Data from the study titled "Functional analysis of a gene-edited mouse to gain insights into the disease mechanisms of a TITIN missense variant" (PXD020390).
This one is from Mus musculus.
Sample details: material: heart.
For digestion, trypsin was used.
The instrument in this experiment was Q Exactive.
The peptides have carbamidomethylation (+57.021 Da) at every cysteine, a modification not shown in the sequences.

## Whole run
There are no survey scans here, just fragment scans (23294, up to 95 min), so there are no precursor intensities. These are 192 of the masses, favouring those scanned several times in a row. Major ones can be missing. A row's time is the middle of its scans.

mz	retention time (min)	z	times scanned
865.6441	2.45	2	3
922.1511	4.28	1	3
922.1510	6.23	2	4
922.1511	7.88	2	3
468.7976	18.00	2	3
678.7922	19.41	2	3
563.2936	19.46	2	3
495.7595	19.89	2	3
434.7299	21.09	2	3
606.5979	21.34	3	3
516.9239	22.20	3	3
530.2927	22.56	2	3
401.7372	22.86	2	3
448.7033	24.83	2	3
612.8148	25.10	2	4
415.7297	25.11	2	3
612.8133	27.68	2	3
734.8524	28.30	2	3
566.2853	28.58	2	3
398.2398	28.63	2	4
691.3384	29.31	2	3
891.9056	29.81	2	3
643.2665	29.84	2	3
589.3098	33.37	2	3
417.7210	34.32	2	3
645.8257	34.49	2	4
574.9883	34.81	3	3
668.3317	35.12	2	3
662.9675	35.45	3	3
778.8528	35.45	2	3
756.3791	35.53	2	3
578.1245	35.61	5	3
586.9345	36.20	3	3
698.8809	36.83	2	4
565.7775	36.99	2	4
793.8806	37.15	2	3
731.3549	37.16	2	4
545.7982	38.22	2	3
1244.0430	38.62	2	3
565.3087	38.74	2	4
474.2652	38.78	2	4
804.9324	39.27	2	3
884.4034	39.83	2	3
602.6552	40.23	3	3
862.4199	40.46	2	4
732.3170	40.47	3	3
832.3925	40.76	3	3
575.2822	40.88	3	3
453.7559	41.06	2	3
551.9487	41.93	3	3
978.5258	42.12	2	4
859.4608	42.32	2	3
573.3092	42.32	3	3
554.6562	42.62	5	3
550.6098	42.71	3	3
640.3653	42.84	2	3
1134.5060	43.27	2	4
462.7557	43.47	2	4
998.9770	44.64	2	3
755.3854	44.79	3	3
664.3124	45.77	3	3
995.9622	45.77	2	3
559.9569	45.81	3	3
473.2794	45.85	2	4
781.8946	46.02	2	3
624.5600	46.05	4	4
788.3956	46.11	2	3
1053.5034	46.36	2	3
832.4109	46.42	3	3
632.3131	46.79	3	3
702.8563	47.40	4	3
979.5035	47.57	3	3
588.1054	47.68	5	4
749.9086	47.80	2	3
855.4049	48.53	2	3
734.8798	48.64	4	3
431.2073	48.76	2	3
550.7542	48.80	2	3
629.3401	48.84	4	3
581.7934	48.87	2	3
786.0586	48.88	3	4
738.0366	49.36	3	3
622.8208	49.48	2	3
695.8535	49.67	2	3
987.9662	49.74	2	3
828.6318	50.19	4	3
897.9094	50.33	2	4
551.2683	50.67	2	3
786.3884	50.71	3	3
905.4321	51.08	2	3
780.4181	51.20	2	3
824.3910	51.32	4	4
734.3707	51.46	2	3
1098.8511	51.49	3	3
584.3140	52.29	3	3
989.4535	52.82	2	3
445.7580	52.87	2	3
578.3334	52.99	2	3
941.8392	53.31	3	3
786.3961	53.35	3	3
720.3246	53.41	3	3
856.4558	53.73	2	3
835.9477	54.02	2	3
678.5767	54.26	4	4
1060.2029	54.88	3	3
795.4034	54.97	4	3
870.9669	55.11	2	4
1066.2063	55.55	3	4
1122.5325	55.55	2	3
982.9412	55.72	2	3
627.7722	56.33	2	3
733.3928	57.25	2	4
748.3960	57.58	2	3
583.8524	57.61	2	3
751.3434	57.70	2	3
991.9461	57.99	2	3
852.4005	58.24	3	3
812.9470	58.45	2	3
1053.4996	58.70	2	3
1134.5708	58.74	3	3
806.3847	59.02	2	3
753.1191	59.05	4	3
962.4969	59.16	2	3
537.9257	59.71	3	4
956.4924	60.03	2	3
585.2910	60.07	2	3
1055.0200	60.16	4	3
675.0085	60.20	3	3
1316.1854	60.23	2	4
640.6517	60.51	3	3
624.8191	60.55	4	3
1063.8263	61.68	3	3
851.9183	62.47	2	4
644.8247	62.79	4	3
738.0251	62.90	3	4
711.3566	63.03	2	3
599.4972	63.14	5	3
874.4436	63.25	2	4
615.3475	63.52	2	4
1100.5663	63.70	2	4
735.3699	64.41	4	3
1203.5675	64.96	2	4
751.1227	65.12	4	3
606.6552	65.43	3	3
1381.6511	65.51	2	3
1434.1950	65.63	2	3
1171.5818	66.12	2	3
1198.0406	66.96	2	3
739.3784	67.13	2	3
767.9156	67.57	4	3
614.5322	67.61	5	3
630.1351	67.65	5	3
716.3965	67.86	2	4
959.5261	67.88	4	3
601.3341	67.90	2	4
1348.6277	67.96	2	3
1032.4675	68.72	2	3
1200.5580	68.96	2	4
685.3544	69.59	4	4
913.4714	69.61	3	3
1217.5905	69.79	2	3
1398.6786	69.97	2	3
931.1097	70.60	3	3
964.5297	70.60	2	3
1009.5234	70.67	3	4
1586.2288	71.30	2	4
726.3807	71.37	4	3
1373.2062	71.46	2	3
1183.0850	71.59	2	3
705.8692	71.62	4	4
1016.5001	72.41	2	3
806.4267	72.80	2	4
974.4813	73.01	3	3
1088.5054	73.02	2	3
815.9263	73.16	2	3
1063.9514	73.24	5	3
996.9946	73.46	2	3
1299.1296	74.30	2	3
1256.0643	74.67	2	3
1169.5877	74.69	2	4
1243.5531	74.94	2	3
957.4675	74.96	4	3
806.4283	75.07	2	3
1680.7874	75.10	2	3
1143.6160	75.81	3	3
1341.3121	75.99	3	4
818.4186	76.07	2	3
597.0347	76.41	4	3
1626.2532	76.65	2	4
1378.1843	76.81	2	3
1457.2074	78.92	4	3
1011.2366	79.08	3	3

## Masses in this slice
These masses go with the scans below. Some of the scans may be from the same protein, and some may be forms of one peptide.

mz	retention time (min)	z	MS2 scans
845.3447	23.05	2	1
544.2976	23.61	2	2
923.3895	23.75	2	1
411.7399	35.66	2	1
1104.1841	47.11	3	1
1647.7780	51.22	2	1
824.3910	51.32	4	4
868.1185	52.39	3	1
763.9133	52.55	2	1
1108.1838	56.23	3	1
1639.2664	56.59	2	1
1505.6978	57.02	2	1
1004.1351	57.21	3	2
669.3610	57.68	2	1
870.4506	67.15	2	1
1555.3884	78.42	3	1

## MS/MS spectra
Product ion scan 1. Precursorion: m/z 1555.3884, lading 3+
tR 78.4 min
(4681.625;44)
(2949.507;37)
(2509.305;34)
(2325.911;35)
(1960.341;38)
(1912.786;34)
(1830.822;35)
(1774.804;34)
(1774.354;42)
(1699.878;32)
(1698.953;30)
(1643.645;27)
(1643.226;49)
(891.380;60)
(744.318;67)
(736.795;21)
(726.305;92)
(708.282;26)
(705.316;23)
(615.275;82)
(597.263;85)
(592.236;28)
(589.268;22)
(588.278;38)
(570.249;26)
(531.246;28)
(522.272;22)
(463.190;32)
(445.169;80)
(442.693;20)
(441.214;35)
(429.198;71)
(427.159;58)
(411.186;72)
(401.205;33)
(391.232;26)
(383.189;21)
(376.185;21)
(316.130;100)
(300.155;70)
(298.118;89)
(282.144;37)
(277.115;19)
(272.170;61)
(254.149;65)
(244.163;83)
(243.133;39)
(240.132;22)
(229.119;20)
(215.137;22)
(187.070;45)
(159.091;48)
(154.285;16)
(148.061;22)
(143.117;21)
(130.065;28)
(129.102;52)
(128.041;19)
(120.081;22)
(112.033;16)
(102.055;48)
Matched peaks:
726.305: b(6)-H2O
597.263: b(5)-H2O
244.163: y(2)
615.275: b(5)
445.169: internal-EWE
411.186: b(4)-H2O
429.198: b(4)
300.155: b(3)
744.318: b(6)
891.380: b(7)
427.159: internal-EWE-H2O
129.102: y(1)-H2O
102.055: a(1)
159.091: imm(W)
187.070: b(2)
282.144: b(3)-H2O
1830.822: y(31)++
592.236: internal-EWEF
391.232: y(3)
120.081: imm(F)
522.272: y(4)
376.185: internal-FID
Putative IDs:
1. EGIEWEFIDFGMDLQACIDLIEKPMGIMSILEEECMFPK [90%]

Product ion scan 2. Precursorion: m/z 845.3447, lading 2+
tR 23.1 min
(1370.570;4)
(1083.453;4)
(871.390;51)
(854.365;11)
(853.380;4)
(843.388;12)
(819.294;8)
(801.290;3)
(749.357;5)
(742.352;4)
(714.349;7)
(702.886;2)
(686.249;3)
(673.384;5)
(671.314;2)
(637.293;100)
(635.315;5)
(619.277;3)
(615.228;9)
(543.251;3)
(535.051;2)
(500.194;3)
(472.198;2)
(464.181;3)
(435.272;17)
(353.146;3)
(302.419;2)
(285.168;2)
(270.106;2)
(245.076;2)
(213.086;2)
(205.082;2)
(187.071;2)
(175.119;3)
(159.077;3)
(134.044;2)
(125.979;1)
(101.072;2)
Matched peaks:
871.390: b(7)
843.388: a(7)
854.365: b(7)-NH3
615.228: internal-PDGTED
819.294: y(8)
714.349: a(6)
1083.453: b(9)
853.380: b(7)-H2O
1370.570: b(12)
742.352: b(6)
543.251: b(4)
801.290: y(8)-H2O
500.194: internal-PDGTE
671.314: b(5)
134.044: y(1)
270.106: internal-PDG
205.082: y(2)
187.071: y(2)-H2O
285.168: b(2)
101.072: a(1)
Putative IDs:
1. QREEQAEPDGTEDAD [99%]

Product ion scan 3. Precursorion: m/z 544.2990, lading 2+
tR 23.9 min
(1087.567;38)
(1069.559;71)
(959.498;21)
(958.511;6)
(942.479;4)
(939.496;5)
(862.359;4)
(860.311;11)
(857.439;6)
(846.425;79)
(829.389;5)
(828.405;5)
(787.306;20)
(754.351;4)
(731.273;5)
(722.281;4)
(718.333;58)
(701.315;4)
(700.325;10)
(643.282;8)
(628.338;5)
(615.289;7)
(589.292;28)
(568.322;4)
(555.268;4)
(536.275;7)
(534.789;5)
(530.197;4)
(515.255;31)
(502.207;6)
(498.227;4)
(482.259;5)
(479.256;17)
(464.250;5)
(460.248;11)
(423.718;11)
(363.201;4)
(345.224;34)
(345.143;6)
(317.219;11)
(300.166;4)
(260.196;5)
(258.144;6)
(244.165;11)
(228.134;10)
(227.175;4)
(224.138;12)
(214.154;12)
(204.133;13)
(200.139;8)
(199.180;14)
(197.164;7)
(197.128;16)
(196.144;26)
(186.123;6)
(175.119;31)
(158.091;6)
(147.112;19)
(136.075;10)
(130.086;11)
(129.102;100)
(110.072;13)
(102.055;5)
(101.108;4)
Matched peaks:
129.102: y(1)-H2O
846.425: y(7)
959.498: y(8)
147.112: y(1)
204.133: y(2)
110.072: imm(H)
130.086: y(1)-NH3
317.219: y(3)
136.075: imm(Y)
186.123: y(2)-H2O
829.389: y(7)-NH3
828.405: y(7)-H2O
568.322: y(5)
942.479: y(8)-NH3
530.197: internal-YDNH
101.108: a(1)
754.351: b(6)-NH3
Putative IDs:
1. KLYDNHLGK [99%]

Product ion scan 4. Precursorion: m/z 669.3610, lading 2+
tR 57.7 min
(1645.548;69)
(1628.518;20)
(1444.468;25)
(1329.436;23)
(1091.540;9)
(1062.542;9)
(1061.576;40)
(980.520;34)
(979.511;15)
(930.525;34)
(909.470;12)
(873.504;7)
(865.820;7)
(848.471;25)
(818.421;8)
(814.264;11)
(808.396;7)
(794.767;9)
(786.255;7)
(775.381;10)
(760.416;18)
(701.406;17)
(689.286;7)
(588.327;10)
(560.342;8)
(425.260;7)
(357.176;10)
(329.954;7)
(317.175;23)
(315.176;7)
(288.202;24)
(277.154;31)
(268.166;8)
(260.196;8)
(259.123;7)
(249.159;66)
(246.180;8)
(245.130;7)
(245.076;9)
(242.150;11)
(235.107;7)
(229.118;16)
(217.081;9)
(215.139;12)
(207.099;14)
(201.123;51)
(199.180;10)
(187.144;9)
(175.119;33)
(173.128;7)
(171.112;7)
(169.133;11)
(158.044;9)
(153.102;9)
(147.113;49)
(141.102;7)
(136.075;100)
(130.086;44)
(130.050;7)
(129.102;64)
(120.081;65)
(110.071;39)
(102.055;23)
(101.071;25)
Matched peaks:
136.075: imm(Y)
249.159: a(2)
129.102: y(1)-H2O
147.113: y(1)
130.086: y(1)-NH3
1061.576: y(10)
930.525: y(9)
277.154: b(2)
760.416: y(7)
260.196: y(2)
315.176: y(6)-NH3++
873.504: y(8)
Putative IDs:
1. YLMGLNSADLLK [99%]

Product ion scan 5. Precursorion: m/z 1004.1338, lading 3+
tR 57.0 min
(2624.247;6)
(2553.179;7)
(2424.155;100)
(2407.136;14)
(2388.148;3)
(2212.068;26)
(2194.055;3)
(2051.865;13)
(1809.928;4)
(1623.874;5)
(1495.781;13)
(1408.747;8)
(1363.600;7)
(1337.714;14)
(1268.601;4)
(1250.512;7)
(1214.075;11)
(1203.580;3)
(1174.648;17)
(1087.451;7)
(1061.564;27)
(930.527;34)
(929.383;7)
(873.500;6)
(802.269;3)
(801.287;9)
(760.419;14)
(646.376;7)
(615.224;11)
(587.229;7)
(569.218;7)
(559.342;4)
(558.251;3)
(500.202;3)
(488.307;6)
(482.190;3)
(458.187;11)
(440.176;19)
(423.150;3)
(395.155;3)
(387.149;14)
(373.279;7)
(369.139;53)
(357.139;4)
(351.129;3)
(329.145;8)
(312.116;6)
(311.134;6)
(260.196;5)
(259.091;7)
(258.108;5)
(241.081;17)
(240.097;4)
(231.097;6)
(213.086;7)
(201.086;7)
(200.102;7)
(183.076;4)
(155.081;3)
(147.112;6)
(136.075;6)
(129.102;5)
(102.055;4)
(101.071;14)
Compared with scan 4, this peptide measures about 1672.67 Da heavier. Recurring here: that scan's y(1), y(2), y(7), y(8), y(9) and y(10).
Matched peaks:
2424.155: y(23)
369.139: b(3)-H2O
930.527: y(9)
1061.564: y(10)
2212.068: y(21)
440.176: b(4)-H2O
241.081: b(2)-H2O
1174.648: y(11)
2407.136: y(23)-NH3
387.149: b(3)
1337.714: y(12)
101.071: imm(Q)
760.419: y(7)
1495.781: y(14)
458.187: b(4)
615.224: internal-PDGTED
329.145: internal-EQA
1408.747: y(13)
373.279: y(3)
259.091: b(2)
569.218: b(5)-H2O
646.376: y(6)
2553.179: y(24)
213.086: internal-PD
200.102: internal-QA
587.229: b(5)
201.086: internal-AE
488.307: y(4)
136.075: imm(Y)
2624.247: y(25)
873.500: y(8)
147.112: y(1)
311.134: internal-EQA-H2O
231.097: a(2)
258.108: internal-EQ
260.196: y(2)
129.102: y(1)-H2O
1623.874: y(15)
102.055: a(1)
240.097: internal-EQ-H2O
183.076: internal-AE-H2O
1809.928: y(17)
559.342: y(5)
1203.580: y(23)-H2O++
2194.055: y(21)-H2O
Putative IDs:
1. EEQAEPDGTEDADKSAYLMGLNSADLLK [99%]

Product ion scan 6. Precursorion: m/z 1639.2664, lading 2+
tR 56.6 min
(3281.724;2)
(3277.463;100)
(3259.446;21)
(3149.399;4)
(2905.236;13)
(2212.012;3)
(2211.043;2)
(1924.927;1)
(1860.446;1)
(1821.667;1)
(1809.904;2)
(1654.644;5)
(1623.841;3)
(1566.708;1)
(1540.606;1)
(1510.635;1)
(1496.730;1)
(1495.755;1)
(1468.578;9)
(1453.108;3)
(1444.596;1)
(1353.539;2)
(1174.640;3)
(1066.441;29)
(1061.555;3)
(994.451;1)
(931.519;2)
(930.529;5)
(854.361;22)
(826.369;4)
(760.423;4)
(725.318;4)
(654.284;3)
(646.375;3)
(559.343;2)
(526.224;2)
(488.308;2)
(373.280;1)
Compared with scan 5, the neutral mass is about 267.14 Da heavier. Shared peaks include that scan's y(3), y(4), y(5), y(6), y(7), y(9), y(10) and y(11). Moved by the same mass: scan 5's b(2) to 526.224 (b(4) here), b(3) to 654.284 (b(5) here), b(4) to 725.318 (b(6) here), b(5) to 854.361 (b(7) here).
Matched peaks:
1066.441: b(9)
854.361: b(7)
2905.236: b(27)
1468.578: b(13)
1654.644: b(15)
930.529: y(9)
826.369: a(7)
725.318: b(6)
760.423: y(7)
1174.640: y(11)
654.284: b(5)
1061.555: y(10)
1453.108: b(27)++
646.375: y(6)
488.308: y(4)
526.224: b(4)
1353.539: b(12)
559.343: y(5)
373.280: y(3)
1444.596: b(27)-NH3++
Putative IDs:
1. [Gln->pyro-Glu]-QREEQAEPDGTEDADKSAYLMGLNSADLLK [99%]

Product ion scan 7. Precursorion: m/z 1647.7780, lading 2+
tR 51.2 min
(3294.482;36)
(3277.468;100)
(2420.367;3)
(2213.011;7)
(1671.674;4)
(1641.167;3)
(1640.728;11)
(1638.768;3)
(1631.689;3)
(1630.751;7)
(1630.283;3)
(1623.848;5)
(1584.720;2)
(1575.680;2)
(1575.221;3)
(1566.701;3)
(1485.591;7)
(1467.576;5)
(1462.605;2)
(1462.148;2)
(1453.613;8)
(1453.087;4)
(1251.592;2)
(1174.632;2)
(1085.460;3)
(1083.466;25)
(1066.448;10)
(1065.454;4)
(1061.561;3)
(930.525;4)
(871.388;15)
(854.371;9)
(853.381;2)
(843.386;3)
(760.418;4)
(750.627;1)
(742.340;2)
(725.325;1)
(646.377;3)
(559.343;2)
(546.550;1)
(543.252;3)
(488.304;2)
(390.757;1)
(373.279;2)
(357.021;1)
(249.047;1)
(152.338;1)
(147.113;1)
Against scan 6, the neutral mass is about 17.02 Da heavier. The peaks in common include scan 6's y(3), y(4), y(5), y(6), y(7), y(9), y(10) and y(11). Moved by the same mass: scan 6's b(4) to 543.252, b(6) to 742.340, b(7) to 871.388, b(9) to 1083.466, b(13) to 1485.591.
Matched peaks:
1083.466: b(9)
871.388: b(7)
1066.448: b(9)-NH3
854.371: b(7)-NH3
1485.591: b(13)
1623.848: y(15)
1467.576: b(13)-H2O
1671.674: b(15)
1065.454: b(9)-H2O
930.525: y(9)
760.418: y(7)
1061.561: y(10)
646.377: y(6)
543.252: b(4)
1638.768: p-H2O++
1575.221: y(29)-NH3++
559.343: y(5)
488.304: y(4)
742.340: b(6)
853.381: b(7)-H2O
373.279: y(3)
1174.632: y(11)
147.113: y(1)
725.325: b(6)-NH3
Putative IDs:
1. QREEQAEPDGTEDADKSAYLMGLNSADLLK [99%]

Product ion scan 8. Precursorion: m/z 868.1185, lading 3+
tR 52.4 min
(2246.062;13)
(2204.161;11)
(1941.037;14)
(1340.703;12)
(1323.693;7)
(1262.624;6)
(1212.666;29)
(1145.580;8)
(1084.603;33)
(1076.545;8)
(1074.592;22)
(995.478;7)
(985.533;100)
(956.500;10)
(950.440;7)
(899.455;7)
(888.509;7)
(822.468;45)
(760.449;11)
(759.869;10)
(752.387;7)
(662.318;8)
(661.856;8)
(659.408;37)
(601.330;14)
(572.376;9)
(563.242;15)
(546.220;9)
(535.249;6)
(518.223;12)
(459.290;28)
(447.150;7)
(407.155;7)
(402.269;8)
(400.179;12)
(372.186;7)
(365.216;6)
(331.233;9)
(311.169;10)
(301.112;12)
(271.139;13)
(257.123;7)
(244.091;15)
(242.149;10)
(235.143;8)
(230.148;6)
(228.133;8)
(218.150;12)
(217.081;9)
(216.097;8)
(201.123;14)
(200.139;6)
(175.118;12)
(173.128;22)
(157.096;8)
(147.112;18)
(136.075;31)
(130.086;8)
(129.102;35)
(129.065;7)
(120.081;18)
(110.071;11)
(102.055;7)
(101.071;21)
Matched peaks:
985.533: y(9)
822.468: y(8)
659.408: y(7)
129.102: a(2)
1084.603: y(10)
136.075: imm(Y)
1212.666: y(11)
459.290: y(5)
101.071: imm(Q)
147.112: y(1)
244.091: internal-NE
563.242: b(5)
1941.037: y(18)
201.123: y(2)-NH3
271.139: b(3)
301.112: internal-GNE
1340.703: y(12)
218.150: y(2)
400.179: b(4)
759.869: b(14)++
242.149: internal-IGA
331.233: y(3)
572.376: y(6)
546.220: b(5)-NH3
157.096: b(2)
1076.545: b(10)
130.086: y(1)-NH3
662.318: b(6)
228.133: internal-VQ
661.856: y(12)-H2O++
216.097: internal-QS
402.269: y(4)
407.155: internal-NEY
102.055: imm(E)
257.123: internal-QQ
372.186: a(4)
1323.693: y(12)-NH3
129.065: internal-GA
535.249: a(5)
230.148: y(5)++
200.139: y(2)-H2O
1262.624: b(12)
Putative IDs:
1. VGNEYVTKGQSVQQVYYSIGALAK [99%]

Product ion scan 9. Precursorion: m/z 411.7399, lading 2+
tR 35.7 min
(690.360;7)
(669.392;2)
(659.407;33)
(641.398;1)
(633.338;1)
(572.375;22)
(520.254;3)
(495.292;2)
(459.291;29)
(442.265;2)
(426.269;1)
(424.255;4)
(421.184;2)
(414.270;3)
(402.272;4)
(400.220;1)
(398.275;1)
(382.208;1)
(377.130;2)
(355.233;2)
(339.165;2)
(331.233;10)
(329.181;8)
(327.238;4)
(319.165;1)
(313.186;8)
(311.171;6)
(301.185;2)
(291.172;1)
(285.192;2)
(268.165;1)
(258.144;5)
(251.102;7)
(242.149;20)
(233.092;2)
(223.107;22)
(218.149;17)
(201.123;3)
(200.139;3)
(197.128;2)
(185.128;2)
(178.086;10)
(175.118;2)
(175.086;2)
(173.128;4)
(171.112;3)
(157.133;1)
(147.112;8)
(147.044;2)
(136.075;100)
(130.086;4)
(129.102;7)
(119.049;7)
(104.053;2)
Against scan 8, this peptide measures about 1779.87 Da lighter. The peaks in common include that scan's y(1), y(2), y(3), y(4), y(5), y(6) and y(7).
Matched peaks:
136.075: imm(Y)
659.407: y(7)
459.291: y(5)
572.375: y(6)
223.107: a(2)
242.149: internal-IGA
218.149: y(2)
331.233: y(3)
313.186: internal-GALA
329.181: internal-SIGA
147.112: y(1)
129.102: y(1)-H2O
251.102: b(2)
258.144: internal-SIG
402.272: y(4)
130.086: y(1)-NH3
200.139: y(2)-H2O
171.112: internal-IG
201.123: y(2)-NH3
442.265: y(5)-NH3
355.233: internal-IGAL
233.092: b(2)-H2O
185.128: internal-AL
157.133: internal-AL-CO
641.398: y(7)-H2O
Putative IDs:
1. YSIGALAK [99%]

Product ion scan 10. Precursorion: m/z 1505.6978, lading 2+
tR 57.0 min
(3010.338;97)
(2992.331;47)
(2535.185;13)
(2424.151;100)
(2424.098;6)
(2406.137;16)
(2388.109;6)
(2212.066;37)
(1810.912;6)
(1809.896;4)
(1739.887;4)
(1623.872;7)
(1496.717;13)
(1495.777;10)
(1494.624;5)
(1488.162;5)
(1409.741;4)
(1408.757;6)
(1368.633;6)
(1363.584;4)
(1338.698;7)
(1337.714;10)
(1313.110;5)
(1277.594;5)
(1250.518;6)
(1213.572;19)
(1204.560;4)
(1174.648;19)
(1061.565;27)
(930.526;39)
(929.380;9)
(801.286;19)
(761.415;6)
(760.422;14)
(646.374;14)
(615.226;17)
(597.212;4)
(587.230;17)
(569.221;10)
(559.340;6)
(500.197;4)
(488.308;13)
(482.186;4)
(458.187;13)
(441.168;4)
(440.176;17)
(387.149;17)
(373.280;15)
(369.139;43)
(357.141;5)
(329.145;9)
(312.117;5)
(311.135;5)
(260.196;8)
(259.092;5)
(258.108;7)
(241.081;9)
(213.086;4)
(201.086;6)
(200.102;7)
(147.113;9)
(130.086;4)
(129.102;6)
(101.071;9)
The same neutral mass as scan 5, in a different charge state and at about the same time. The peaks in common include that scan's y(10), y(11), y(12), y(13), y(14), y(15), y(21) and y(23).
Matched peaks:
2424.151: y(23)
369.139: b(3)-H2O
930.526: y(9)
2212.066: y(21)
1061.565: y(10)
1174.648: y(11)
440.176: b(4)-H2O
587.230: b(5)
615.226: internal-PDGTED
387.149: b(3)
2406.137: y(23)-H2O
373.280: y(3)
760.422: y(7)
646.374: y(6)
488.308: y(4)
458.187: b(4)
2535.185: y(24)-H2O
1495.777: y(14)
569.221: b(5)-H2O
1337.714: y(12)
147.113: y(1)
101.071: imm(Q)
241.081: b(2)-H2O
329.145: internal-EQA
260.196: y(2)
1623.872: y(15)
200.102: internal-QA
258.108: internal-EQ
129.102: y(1)-H2O
1408.757: y(13)
201.086: internal-AE
559.340: y(5)
259.092: b(2)
311.135: internal-EQA-H2O
130.086: y(1)-NH3
500.197: internal-PDGTE
213.086: internal-PD
Putative IDs:
1. EEQAEPDGTEDADKSAYLMGLNSADLLK [99%]

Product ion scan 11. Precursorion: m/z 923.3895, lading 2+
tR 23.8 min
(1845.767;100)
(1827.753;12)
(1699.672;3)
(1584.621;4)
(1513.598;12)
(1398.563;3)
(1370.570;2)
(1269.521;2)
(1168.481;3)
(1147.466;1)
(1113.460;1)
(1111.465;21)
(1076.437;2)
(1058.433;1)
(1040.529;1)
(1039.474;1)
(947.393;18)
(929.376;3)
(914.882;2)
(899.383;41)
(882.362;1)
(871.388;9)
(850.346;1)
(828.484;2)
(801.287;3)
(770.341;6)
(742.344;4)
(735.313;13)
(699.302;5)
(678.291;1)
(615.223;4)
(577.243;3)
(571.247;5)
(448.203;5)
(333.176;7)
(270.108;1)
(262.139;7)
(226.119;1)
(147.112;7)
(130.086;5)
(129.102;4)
Matched peaks:
1845.767: p
899.383: b(7)
1111.465: b(9)
947.393: y(9)
735.313: y(7)
1513.598: b(13)
871.388: a(7)
333.176: y(3)
147.112: y(1)
262.139: y(2)
770.341: b(6)
448.203: y(4)
699.302: b(5)
130.086: y(1)-NH3
571.247: b(4)
615.223: internal-PDGTED
742.344: a(6)
129.102: y(1)-H2O
1584.621: b(14)
929.376: y(9)-H2O
1699.672: b(15)
577.243: y(5)
1168.481: b(10)
1398.563: b(12)
914.882: p-NH3++
1269.521: b(11)
1076.437: y(10)
1370.570: a(12)
850.346: y(8)
882.362: b(7)-NH3
1058.433: y(10)-H2O
1147.466: y(11)
678.291: y(6)
270.108: internal-PDG
Putative IDs:
1. [Formyl]-QREEQAEPDGTEDADK [85%]

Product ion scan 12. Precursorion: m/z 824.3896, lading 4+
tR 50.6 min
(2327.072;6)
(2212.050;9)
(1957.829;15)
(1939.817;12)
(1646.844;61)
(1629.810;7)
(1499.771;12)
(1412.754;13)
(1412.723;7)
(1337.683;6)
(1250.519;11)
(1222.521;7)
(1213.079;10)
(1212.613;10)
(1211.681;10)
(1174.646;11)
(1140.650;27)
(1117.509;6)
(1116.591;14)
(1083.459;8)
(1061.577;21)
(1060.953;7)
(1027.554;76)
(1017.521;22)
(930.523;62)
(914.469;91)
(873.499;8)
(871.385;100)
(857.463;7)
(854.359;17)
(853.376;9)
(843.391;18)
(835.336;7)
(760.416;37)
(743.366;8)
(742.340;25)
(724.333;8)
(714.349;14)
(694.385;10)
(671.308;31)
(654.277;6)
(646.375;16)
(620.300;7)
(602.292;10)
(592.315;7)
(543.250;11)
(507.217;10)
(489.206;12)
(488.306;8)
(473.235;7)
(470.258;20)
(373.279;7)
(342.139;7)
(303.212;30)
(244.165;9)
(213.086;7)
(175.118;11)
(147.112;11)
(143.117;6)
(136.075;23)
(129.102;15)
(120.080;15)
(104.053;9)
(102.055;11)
Same neutral mass as scan 7, in a different charge state. The peaks in common include that scan's b(9), y(1), y(3), y(4), y(6), y(7), y(9) and y(11).
Matched peaks:
871.385: b(7)
930.523: y(9)
760.416: y(7)
671.308: b(5)
742.340: b(6)
136.075: imm(Y)
843.391: a(7)
854.359: b(7)-NH3
646.375: y(6)
1957.829: b(18)
129.102: y(1)-H2O
714.349: a(6)
1939.817: b(18)-H2O
543.250: b(4)
1174.646: y(11)
147.112: y(1)
102.055: imm(E)
2212.050: y(21)
104.053: imm(M)
853.376: b(7)-H2O
873.499: y(8)
1083.459: b(9)
724.333: b(6)-H2O
488.306: y(4)
373.279: y(3)
1060.953: b(19)++
213.086: internal-PD
654.277: b(5)-NH3
Putative IDs:
1. QREEQAEPDGTEDADKSAYLMGLNSADLLK [99%]
Apparently also in the isolation window: FSGGSAIIGYYLDKR, charge 2, m/z 823.93; its peaks: y(1) 175.118, y(2) 303.212, b(6) 507.217, b(7) 620.300, y(5) 694.385, y(7) 914.469, y(8) 1027.554, y(10) 1211.681, y(13) 1412.754, y(14) 1499.771

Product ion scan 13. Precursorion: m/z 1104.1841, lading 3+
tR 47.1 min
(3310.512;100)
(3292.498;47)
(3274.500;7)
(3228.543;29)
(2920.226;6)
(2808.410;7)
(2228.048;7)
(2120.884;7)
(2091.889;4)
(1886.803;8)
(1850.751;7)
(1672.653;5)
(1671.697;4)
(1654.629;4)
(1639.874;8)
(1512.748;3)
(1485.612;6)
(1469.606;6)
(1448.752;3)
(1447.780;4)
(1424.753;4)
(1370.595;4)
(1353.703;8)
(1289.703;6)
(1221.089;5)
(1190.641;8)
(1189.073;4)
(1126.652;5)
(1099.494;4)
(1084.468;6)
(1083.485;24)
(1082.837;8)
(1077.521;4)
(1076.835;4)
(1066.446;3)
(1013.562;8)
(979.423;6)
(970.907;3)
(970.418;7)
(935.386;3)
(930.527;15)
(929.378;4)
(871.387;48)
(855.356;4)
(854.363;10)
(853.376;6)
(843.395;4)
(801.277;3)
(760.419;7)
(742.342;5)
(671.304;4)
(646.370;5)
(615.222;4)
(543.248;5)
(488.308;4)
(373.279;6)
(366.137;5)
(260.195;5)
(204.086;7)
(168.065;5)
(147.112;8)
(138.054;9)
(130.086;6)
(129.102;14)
Relative to scan 7, the neutral mass is about 15.99 Da heavier. Recurring here: that scan's b(13), b(15), y(1), y(3), y(4), y(6), y(7) and y(9). Shifted by that mass: that scan's y(11) to 1190.641.
Matched peaks:
3310.512: p
871.387: b(7)
1083.485: b(9)
930.527: y(9)
129.102: y(1)-H2O
854.363: b(7)-NH3
147.112: y(1)
1190.641: y(11)
1886.803: b(17)
1353.703: y(12)
1639.874: y(15)
1013.562: y(10)-CH4SO
2228.048: y(21)
2120.884: b(19)
760.419: y(7)
970.418: b(18)-H2O++
2920.226: b(27)-H2O
373.279: y(3)
853.376: b(7)-H2O
1289.703: y(12)-CH4SO
130.086: y(1)-NH3
979.423: b(18)++
1485.612: b(13)
260.195: y(2)
543.248: b(4)
742.342: b(6)
646.370: y(6)
1671.697: b(15)
1370.595: b(12)
1447.780: y(14)-CH4SO
1654.629: b(15)-NH3
488.308: y(4)
615.222: internal-PDGTED
1424.753: y(13)
671.304: b(5)
843.395: a(7)
1077.521: y(20)-NH3++
935.386: b(17)-NH3++
970.907: b(18)-NH3++
1066.446: b(9)-NH3
Putative IDs:
1. QREEQAEPDGTEDADKSAYLM[Oxidation]GLNSADLLK [99%]

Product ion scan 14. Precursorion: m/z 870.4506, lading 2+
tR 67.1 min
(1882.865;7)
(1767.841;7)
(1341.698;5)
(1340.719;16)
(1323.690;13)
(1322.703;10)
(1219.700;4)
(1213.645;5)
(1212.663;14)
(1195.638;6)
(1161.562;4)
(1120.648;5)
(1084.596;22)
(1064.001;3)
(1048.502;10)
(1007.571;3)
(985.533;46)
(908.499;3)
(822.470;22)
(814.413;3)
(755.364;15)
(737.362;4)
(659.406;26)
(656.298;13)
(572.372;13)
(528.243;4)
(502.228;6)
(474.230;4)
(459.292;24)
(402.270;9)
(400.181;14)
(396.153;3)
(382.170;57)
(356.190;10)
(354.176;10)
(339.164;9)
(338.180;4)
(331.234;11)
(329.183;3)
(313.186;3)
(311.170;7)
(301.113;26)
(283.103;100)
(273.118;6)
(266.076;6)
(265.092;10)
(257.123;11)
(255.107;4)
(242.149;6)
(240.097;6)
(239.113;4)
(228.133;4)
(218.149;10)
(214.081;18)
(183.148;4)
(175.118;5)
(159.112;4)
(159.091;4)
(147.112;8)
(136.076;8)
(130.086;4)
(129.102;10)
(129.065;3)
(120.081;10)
Compared with scan 8, this peptide measures about 862.45 Da lighter. The peaks in common include scan 8's y(5), y(6), y(7), y(8), y(9), y(10), y(11) and y(12). Shifted by that mass: scan 8's b(12) to 400.181 (b(4) here).
Matched peaks:
283.103: b(3)-H2O
382.170: b(4)-H2O
985.533: y(9)
301.113: b(3)
659.406: y(7)
459.292: y(5)
1084.596: y(10)
822.470: y(8)
214.081: b(2)
1340.719: y(12)
755.364: b(7)
400.181: b(4)
1212.663: y(11)
572.372: y(6)
1323.690: y(12)-NH3
656.298: b(6)
331.234: y(3)
257.123: internal-QQ
356.190: internal-VQQ
1322.703: y(12)-H2O
129.102: y(1)-H2O
218.149: y(2)
402.270: y(4)
136.076: imm(Y)
147.112: y(1)
1195.638: y(11)-NH3
273.118: a(3)
242.149: internal-IGA
228.133: internal-VQ
528.243: b(5)
737.362: b(7)-H2O
130.086: y(1)-NH3
129.065: internal-GA
329.183: internal-SIGA
313.186: internal-GALA
Putative IDs:
1. [Formyl]-GQSVQQVYYSIGALAK [90%]

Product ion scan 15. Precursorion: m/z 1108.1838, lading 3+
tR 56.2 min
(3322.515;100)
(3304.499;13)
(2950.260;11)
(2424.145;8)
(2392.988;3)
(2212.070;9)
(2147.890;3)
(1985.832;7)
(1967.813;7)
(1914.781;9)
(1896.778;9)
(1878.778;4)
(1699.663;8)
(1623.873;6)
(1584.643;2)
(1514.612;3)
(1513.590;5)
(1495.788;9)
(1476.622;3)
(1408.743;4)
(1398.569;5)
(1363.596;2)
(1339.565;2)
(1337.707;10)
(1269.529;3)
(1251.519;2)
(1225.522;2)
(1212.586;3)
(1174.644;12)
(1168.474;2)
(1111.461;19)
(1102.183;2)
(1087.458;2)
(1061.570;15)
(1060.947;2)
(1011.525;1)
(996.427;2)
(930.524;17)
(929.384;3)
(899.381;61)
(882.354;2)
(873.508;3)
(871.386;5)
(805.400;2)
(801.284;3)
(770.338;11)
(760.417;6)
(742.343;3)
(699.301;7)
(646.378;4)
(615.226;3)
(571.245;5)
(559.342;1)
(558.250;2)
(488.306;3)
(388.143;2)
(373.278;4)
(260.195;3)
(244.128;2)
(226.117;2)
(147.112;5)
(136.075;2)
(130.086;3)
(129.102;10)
Compared with scan 7, the neutral mass is about 27.99 Da heavier. The peaks in common include that scan's y(4), y(5), y(6), y(7), y(9), y(10), y(11) and y(15). Moved by the same mass: scan 7's b(4) to 571.245, b(6) to 770.338, b(7) to 899.381, b(9) to 1111.461, b(13) to 1513.590.
Matched peaks:
3322.515: p
899.381: b(7)
1111.461: b(9)
930.524: y(9)
1061.570: y(10)
1174.644: y(11)
2950.260: b(27)
770.338: b(6)
1337.707: y(12)
129.102: y(1)-H2O
1896.778: b(17)-H2O
2212.070: y(21)
1914.781: b(17)
1495.788: y(14)
2424.145: y(23)
1699.663: b(15)
699.301: b(5)
1967.813: b(18)-H2O
1985.832: b(18)
760.417: y(7)
1623.873: y(15)
147.112: y(1)
871.386: a(7)
1513.590: b(13)
571.245: b(4)
1398.569: b(12)
1408.743: y(13)
373.278: y(3)
646.378: y(6)
488.306: y(4)
260.195: y(2)
130.086: y(1)-NH3
1212.586: y(23)++
2392.988: b(21)
742.343: a(6)
615.226: internal-PDGTED
1269.529: b(11)
873.508: y(8)
1168.474: b(10)
136.075: imm(Y)
244.128: internal-DK
388.143: internal-NSAD
1584.643: b(14)
1102.183: p-H2O+++
1251.519: b(11)-H2O
882.354: b(7)-NH3
1225.522: b(22)++
996.427: b(8)
559.342: y(5)
Putative IDs:
1. [Formyl]-QREEQAEPDGTEDADKSAYLMGLNSADLLK [90%]

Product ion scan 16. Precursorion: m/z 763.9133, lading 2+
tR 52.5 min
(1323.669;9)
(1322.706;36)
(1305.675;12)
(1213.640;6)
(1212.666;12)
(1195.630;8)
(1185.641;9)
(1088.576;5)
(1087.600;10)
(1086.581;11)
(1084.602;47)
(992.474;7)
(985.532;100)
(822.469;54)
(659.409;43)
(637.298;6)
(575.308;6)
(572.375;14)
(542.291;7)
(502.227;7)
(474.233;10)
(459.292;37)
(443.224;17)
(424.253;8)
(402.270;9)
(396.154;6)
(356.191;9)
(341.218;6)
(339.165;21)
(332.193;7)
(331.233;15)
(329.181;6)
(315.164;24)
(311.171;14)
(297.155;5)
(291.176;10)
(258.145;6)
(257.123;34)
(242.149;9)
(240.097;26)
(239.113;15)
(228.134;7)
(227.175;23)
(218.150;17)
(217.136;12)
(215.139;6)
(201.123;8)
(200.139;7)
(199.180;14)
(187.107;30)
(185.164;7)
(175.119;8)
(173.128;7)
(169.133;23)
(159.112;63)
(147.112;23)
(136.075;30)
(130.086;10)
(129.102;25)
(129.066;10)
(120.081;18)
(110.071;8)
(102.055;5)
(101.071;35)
Relative to scan 9, this peptide measures about 704.35 Da heavier. Shared peaks include that scan's y(1), y(2), y(3), y(4), y(5), y(6) and y(7).
Matched peaks:
985.532: y(9)
159.112: a(2)
822.469: y(8)
1084.602: y(10)
659.409: y(7)
459.292: y(5)
1322.706: y(12)-H2O
101.071: imm(Q)
257.123: internal-QQ
136.075: imm(Y)
187.107: b(2)
129.102: y(1)-H2O
315.164: b(3)
147.112: y(1)
443.224: b(4)
218.150: y(2)
331.233: y(3)
572.375: y(6)
1212.666: y(11)
130.086: y(1)-NH3
129.066: internal-GA
402.270: y(4)
356.191: internal-VQQ
242.149: internal-IGA
1195.630: y(11)-NH3
201.123: y(2)-NH3
542.291: b(5)
228.134: internal-VQ
200.139: y(2)-H2O
258.145: internal-SIG
329.181: internal-SIGA
297.155: b(3)-H2O
Putative IDs:
1. SVQQVYYSIGALAK [99%]

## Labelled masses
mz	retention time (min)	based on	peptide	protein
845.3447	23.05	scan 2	QREEQAEPDGTEDAD	Myh6
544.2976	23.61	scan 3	KLYDNHLGK	Myh6 (or a close relative)
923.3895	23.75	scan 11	[Formyl]-QREEQAEPDGTEDADK	Myh6
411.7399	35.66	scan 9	YSIGALAK	Myh6
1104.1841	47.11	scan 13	QREEQAEPDGTEDADKSAYLM[Oxidation]GLNSADLLK	Myh6
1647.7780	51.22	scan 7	QREEQAEPDGTEDADKSAYLMGLNSADLLK	Myh6
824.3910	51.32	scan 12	QREEQAEPDGTEDADKSAYLMGLNSADLLK	Myh6
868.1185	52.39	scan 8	VGNEYVTKGQSVQQVYYSIGALAK	Myh6
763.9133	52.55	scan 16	SVQQVYYSIGALAK	Myh6
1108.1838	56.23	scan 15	[Formyl]-QREEQAEPDGTEDADKSAYLMGLNSADLLK	Myh6
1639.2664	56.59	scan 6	[Gln->pyro-Glu]-QREEQAEPDGTEDADKSAYLMGLNSADLLK	Myh6
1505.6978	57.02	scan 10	EEQAEPDGTEDADKSAYLMGLNSADLLK	Myh6
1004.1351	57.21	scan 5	EEQAEPDGTEDADKSAYLMGLNSADLLK	Myh6
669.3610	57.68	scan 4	YLMGLNSADLLK	Myh6 (or a close relative)
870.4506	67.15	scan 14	[Formyl]-GQSVQQVYYSIGALAK	Myh6
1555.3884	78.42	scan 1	EGIEWEFIDFGMDLQACIDLIEKPMGIMSILEEECMFPK	Myh6

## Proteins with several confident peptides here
- Scans 1, 2, 3, 4, 5, 6, 7, 8, 9, 10, 11, 12, 13, 14, 15 and 16: 11 peptides of Myosin-6 (Myh6, Q02566). These scans cover residues 369-398, 407-430, 505-543 and 552-560 of its 1938 residues. 2 of the peptides could also come from a close relative.